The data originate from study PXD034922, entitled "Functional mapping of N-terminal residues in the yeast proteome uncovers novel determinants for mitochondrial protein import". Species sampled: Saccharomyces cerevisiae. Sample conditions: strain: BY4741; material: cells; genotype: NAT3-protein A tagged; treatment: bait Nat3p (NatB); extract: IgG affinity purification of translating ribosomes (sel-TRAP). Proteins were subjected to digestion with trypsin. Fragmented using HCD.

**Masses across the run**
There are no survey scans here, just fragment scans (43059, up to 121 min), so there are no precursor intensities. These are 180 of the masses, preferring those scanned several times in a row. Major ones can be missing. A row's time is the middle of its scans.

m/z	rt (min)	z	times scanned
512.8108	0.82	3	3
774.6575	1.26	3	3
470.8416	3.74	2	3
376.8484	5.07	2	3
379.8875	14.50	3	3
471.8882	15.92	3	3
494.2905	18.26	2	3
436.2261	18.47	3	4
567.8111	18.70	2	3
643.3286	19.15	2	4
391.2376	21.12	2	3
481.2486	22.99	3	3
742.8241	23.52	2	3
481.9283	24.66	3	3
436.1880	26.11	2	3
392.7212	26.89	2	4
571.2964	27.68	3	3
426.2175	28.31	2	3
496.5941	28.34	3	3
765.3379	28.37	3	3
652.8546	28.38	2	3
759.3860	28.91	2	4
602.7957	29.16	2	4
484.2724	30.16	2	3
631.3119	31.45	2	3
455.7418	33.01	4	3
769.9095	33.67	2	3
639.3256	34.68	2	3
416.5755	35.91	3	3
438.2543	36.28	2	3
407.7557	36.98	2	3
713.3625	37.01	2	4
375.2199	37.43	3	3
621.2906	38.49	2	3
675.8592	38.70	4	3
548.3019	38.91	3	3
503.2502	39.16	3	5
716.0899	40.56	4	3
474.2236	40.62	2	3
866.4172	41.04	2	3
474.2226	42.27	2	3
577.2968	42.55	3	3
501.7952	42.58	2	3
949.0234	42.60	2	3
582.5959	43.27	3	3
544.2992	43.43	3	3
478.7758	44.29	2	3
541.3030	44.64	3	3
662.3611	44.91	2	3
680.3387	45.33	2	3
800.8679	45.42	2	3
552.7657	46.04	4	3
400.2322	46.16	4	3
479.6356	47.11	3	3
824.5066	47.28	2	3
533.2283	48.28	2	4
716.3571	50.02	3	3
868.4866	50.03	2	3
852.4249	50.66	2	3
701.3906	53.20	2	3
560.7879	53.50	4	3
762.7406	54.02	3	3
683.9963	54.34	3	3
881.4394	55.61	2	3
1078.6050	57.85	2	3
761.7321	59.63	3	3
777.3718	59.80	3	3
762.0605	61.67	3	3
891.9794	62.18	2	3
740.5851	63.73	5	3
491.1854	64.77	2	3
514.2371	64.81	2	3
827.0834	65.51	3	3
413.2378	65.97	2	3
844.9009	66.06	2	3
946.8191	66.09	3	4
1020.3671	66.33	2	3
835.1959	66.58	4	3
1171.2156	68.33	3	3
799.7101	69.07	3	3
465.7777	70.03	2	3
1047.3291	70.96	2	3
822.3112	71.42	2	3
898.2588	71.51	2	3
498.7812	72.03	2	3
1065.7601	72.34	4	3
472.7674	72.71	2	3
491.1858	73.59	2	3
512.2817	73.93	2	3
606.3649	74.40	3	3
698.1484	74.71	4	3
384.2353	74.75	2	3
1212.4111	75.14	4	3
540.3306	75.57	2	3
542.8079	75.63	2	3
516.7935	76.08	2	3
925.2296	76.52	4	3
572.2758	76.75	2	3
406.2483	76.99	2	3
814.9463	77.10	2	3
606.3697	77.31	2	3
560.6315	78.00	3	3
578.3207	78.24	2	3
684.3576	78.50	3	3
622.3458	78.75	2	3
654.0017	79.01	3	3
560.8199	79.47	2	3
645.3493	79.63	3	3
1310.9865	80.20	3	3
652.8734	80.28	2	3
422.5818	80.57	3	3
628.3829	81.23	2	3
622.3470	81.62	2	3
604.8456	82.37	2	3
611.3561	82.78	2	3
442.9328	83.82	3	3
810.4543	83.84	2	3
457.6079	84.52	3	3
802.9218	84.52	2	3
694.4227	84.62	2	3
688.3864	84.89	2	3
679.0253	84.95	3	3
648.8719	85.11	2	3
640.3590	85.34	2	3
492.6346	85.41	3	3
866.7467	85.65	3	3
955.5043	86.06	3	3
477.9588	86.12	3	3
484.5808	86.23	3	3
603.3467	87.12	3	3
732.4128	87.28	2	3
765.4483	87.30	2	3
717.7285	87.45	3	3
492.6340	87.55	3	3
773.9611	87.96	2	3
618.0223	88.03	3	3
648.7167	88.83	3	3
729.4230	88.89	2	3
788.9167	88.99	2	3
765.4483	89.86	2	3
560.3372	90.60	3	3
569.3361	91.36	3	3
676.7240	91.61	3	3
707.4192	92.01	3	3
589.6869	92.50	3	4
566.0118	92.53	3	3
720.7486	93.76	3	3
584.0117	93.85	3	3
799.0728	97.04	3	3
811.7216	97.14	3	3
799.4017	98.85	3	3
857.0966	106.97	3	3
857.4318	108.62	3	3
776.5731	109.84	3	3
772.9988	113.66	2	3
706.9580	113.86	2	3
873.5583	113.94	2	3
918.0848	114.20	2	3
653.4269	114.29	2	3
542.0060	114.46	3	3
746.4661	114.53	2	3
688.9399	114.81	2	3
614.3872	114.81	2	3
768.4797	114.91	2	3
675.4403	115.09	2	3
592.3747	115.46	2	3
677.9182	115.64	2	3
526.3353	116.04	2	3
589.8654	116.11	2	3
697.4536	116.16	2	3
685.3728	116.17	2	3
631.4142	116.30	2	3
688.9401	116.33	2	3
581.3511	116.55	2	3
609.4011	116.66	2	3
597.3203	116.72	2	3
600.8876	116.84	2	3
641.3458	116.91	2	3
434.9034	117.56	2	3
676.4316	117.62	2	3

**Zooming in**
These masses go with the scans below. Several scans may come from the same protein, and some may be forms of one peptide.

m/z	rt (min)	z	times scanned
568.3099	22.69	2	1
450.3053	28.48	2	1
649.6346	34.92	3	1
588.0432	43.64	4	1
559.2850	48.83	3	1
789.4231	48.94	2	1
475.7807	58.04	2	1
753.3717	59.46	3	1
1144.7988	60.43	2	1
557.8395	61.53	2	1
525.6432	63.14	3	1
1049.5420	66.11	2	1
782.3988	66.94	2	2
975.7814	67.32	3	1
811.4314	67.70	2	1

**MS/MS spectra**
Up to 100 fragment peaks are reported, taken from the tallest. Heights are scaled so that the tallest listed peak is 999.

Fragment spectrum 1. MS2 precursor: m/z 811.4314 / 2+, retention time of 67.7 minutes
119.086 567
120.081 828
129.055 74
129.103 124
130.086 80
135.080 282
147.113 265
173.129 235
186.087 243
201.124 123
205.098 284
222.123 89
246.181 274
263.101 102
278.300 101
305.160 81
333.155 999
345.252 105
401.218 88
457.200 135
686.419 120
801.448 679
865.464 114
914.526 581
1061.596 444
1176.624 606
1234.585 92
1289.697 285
Best match: FGQLDFIDNNIVVK
Estimated probability: 99%
Other contenders: none close
Peak identities: {"y1": 147.11, "y2": 246.18, "y3": 345.25, "y6": 686.42, "y7": 801.45, "y8": 914.53, "y9": 1061.60, "y10": 1176.62, "y11": 1289.70, "b2": 205.10, "b3": 333.16, "y1-H2O": 129.10, "y1-NH3": 130.09, "a3": 305.16, "internal-GQ": 186.09, "internal-DF": 263.10, "internal-IDNN": 457.20, "imm F": 120.08}

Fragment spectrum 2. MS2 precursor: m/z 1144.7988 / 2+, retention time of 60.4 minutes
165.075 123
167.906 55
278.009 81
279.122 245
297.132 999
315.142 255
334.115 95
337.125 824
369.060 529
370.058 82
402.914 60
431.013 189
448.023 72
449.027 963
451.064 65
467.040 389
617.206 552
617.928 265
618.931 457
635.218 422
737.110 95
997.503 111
Best match: unknown

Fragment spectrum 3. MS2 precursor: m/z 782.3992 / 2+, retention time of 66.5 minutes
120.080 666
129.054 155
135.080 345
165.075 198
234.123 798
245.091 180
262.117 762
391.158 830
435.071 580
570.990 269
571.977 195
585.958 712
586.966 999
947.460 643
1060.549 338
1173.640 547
Best match: NFELLDDTDIQLK
Estimated probability: 90%
Other contenders: none close
Peak identities: {"y8": 947.46, "y9": 1060.55, "y10": 1173.64, "b2": 262.12, "b3": 391.16, "b2-NH3": 245.09, "a2": 234.12, "imm F": 120.08}

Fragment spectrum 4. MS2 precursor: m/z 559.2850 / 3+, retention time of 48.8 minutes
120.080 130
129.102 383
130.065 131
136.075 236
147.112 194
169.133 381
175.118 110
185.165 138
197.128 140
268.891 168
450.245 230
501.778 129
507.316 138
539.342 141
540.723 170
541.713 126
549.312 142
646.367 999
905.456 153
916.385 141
Best match: no peptide assigned

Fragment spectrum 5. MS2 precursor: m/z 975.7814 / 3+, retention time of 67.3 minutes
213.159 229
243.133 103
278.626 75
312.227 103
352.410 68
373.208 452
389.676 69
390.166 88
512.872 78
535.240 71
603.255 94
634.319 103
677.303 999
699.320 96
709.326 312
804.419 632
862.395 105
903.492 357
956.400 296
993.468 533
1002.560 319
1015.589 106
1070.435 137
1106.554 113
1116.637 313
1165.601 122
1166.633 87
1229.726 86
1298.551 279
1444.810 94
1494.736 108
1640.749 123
Best match: LEYEGYTDSSSQASNQYVVGLFNPEK
Estimated probability: 90%
Other contenders: none close
Peak identities: {"y3": 373.21, "y5": 634.32, "y7": 804.42, "y8": 903.49, "y9": 1002.56, "b2": 243.13, "b4": 535.24}
Probable second peptide in the scan: VIVAGTLDINPDDDYGFK (2+, m/z 976.48): b2 213.16, b3 312.23, y8 956.40, y9 1070.44, y11 1298.55, y15 1640.75

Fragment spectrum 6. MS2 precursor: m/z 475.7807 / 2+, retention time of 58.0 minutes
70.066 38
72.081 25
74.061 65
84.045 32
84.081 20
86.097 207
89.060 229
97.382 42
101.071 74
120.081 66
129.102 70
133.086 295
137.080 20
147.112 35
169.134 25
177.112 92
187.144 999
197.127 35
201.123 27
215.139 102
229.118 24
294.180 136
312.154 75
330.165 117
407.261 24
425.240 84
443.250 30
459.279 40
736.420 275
Best match: TIDITLFK
Estimated probability: 99%
Other contenders: none close
Peak identities: {"y1": 147.11, "y2": 294.18, "y3": 407.26, "y6": 736.42, "b2": 215.14, "b3": 330.17, "b4": 443.25, "y1-H2O": 129.10, "b2-H2O": 197.13, "b3-H2O": 312.15, "b4-H2O": 425.24, "a1": 74.06, "a2": 187.14, "internal-ID-CO": 201.12, "internal-ID": 229.12, "imm K-NH3": 84.08, "imm L/I": 86.10, "imm F": 120.08}

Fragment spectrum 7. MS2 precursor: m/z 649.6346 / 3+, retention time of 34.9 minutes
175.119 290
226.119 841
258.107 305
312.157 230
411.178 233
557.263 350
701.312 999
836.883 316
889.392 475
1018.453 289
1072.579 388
Best match: SSTPQISDIESTGSGGMHR
Estimated probability: 90%
Other contenders: none close
Peak identities: {"y1": 175.12, "y5": 557.26, "y7": 701.31, "y9": 889.39, "y10": 1018.45, "b3-H2O": 258.11, "internal-PQ": 226.12}

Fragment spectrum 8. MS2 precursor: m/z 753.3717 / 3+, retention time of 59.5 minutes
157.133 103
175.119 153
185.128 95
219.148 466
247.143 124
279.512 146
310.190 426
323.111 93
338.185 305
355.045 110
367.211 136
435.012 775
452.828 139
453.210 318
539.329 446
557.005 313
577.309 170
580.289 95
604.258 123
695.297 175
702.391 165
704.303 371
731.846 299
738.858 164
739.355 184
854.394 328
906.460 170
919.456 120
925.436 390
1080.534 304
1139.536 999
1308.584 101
Best match: unassigned

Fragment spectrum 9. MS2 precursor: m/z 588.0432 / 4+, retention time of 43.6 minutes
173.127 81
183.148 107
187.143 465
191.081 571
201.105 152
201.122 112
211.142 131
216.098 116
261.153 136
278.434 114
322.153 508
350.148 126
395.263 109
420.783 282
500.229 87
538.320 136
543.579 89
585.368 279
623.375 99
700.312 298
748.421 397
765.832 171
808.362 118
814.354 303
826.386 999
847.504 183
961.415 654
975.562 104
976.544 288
Best match: LDVPLLAPMSQSNTHESSHASK
Estimated probability: 60%
Other contenders: none close
Peak identities: {"y13²⁺": 700.31, "y14²⁺": 765.83, "y15²⁺": 814.35, "b5": 538.32, "a2": 201.12}

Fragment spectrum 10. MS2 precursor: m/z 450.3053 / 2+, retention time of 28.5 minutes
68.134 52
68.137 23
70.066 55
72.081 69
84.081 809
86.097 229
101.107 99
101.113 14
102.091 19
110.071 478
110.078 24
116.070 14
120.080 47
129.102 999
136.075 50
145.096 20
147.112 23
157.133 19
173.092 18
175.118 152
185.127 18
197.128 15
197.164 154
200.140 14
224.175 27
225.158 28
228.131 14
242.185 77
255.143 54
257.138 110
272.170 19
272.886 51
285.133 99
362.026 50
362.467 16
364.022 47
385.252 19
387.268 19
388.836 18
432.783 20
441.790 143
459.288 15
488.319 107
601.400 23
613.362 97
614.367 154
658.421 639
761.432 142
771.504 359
Best match: KLGLTVIR
Estimated probability: 99%
Other contenders: none close
Peak identities: {"y1": 175.12, "y3": 387.27, "y4": 488.32, "y5": 601.40, "y6": 658.42, "y7": 771.50, "b2": 242.19, "b2-H2O": 224.18, "b2-NH3": 225.16, "a1": 101.11, "p-NH3²⁺": 441.79, "imm V": 72.08, "imm K-NH3": 84.08, "imm L/I": 86.10}

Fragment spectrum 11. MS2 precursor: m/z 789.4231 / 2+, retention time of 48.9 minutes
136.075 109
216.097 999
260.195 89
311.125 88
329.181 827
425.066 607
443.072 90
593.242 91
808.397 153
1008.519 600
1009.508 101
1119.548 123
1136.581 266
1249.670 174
Best match: SQLLQSITTSGSDLK
Estimated probability: 90%
Other contenders: none close
Peak identities: {"y2": 260.20, "y8": 808.40, "y10": 1008.52, "y11": 1136.58, "y12": 1249.67, "b2": 216.10, "b3": 329.18, "y11-NH3": 1119.55}

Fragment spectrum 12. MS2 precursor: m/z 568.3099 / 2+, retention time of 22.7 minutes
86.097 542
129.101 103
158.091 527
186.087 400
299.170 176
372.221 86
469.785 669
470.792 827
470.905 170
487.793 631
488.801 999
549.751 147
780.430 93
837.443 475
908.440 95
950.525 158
Best match: NALGEAFGTKK
Estimated probability: 90%
Other contenders: none close
Peak identities: {"y7": 780.43, "y8": 837.44, "y9": 950.53, "b2": 186.09, "b3": 299.17, "y1-H2O": 129.10, "a2": 158.09, "imm L/I": 86.10}

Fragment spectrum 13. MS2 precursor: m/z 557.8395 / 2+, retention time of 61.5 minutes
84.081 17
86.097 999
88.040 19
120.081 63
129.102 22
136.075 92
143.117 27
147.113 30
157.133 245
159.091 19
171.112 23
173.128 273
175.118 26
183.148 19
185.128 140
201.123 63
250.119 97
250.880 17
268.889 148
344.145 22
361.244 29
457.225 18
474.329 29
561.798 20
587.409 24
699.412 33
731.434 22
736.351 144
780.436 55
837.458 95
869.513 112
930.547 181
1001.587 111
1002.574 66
Best match: IADDLLLTLK
Estimated probability: 99%
Other contenders: none close
Peak identities: {"y1": 147.11, "y3": 361.24, "y4": 474.33, "y5": 587.41, "y8": 930.55, "y9": 1001.59, "b2": 185.13, "y1-H2O": 129.10, "a2": 157.13, "internal-DDL": 344.15, "internal-DDLL": 457.23, "imm K-NH3": 84.08, "imm L/I": 86.10, "imm D": 88.04}

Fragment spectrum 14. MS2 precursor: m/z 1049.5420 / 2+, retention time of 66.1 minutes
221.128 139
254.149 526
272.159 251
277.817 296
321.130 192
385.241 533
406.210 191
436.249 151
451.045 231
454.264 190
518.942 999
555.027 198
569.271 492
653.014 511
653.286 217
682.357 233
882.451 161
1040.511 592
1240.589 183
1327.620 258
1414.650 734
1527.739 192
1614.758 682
Best match: GTILVSLSSAEGSDVLYMQK
Estimated probability: 99%
Other contenders: none close
Peak identities: {"y3": 406.21, "y4": 569.27, "y5": 682.36, "y9": 1040.51, "y11": 1240.59, "y12": 1327.62, "y13": 1414.65, "y14": 1527.74, "y15": 1614.76, "b3": 272.16, "b4": 385.24, "b3-H2O": 254.15}

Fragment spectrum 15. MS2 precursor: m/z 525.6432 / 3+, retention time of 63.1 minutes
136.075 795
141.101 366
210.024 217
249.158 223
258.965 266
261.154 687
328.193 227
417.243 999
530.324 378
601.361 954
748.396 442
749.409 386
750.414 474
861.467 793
Best match: YLDKDILIALGVNK
Estimated probability: 90%
Other contenders: none close
Peak identities: {"y2": 261.15, "y4": 417.24, "y5": 530.32, "y6": 601.36, "b7": 861.47, "a2": 249.16, "imm Y": 136.08}

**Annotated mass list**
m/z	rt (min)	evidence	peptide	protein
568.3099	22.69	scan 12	NALGEAFGTKK	RPA49
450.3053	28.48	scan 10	KLGLTVIR	LSM7
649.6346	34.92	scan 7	SSTPQISDIESTGSGGMHR	TY1B-ER2 (or a close relative)
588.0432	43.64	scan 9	LDVPLLAPMSQSNTHESSHASK (uncertain)	TY1B-ER2 (or a close relative), if the peptide is right
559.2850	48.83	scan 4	unassigned	-
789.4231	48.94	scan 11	SQLLQSITTSGSDLK	VPS3
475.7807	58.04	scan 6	TIDITLFK	VPS3
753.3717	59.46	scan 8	unassigned	-
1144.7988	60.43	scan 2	unassigned	-
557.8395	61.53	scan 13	IADDLLLTLK	VPS3
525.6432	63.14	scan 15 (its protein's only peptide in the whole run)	YLDKDILIALGVNK	STE11 (rests on one peptide)
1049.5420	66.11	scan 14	GTILVSLSSAEGSDVLYMQK	LSM7
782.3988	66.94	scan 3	NFELLDDTDIQLK	VPS3
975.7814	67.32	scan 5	LEYEGYTDSSSQASNQYVVGLFNPEK	RPA49
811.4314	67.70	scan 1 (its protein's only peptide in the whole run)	FGQLDFIDNNIVVK	SPP1 (rests on one peptide)

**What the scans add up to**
- Scans 3, 6, 11 and 13: 4 peptides of Vacuolar protein sorting-associated protein 3 (VPS3, P23643). These scans cover residues 397-411, 623-630, 715-724 and 942-954 of its 1011 residues.
- Scans 5 and 12: 2 peptides of DNA-directed RNA polymerase I subunit RPA49 (RPA49, Q01080). These scans cover residues 60-85 and 126-136 of its 415 residues.
- Scans 10 and 14: 2 peptides of LSM complex subunit LSM7 (LSM7, P53905). These scans cover residues 88-115 of its 115 residues.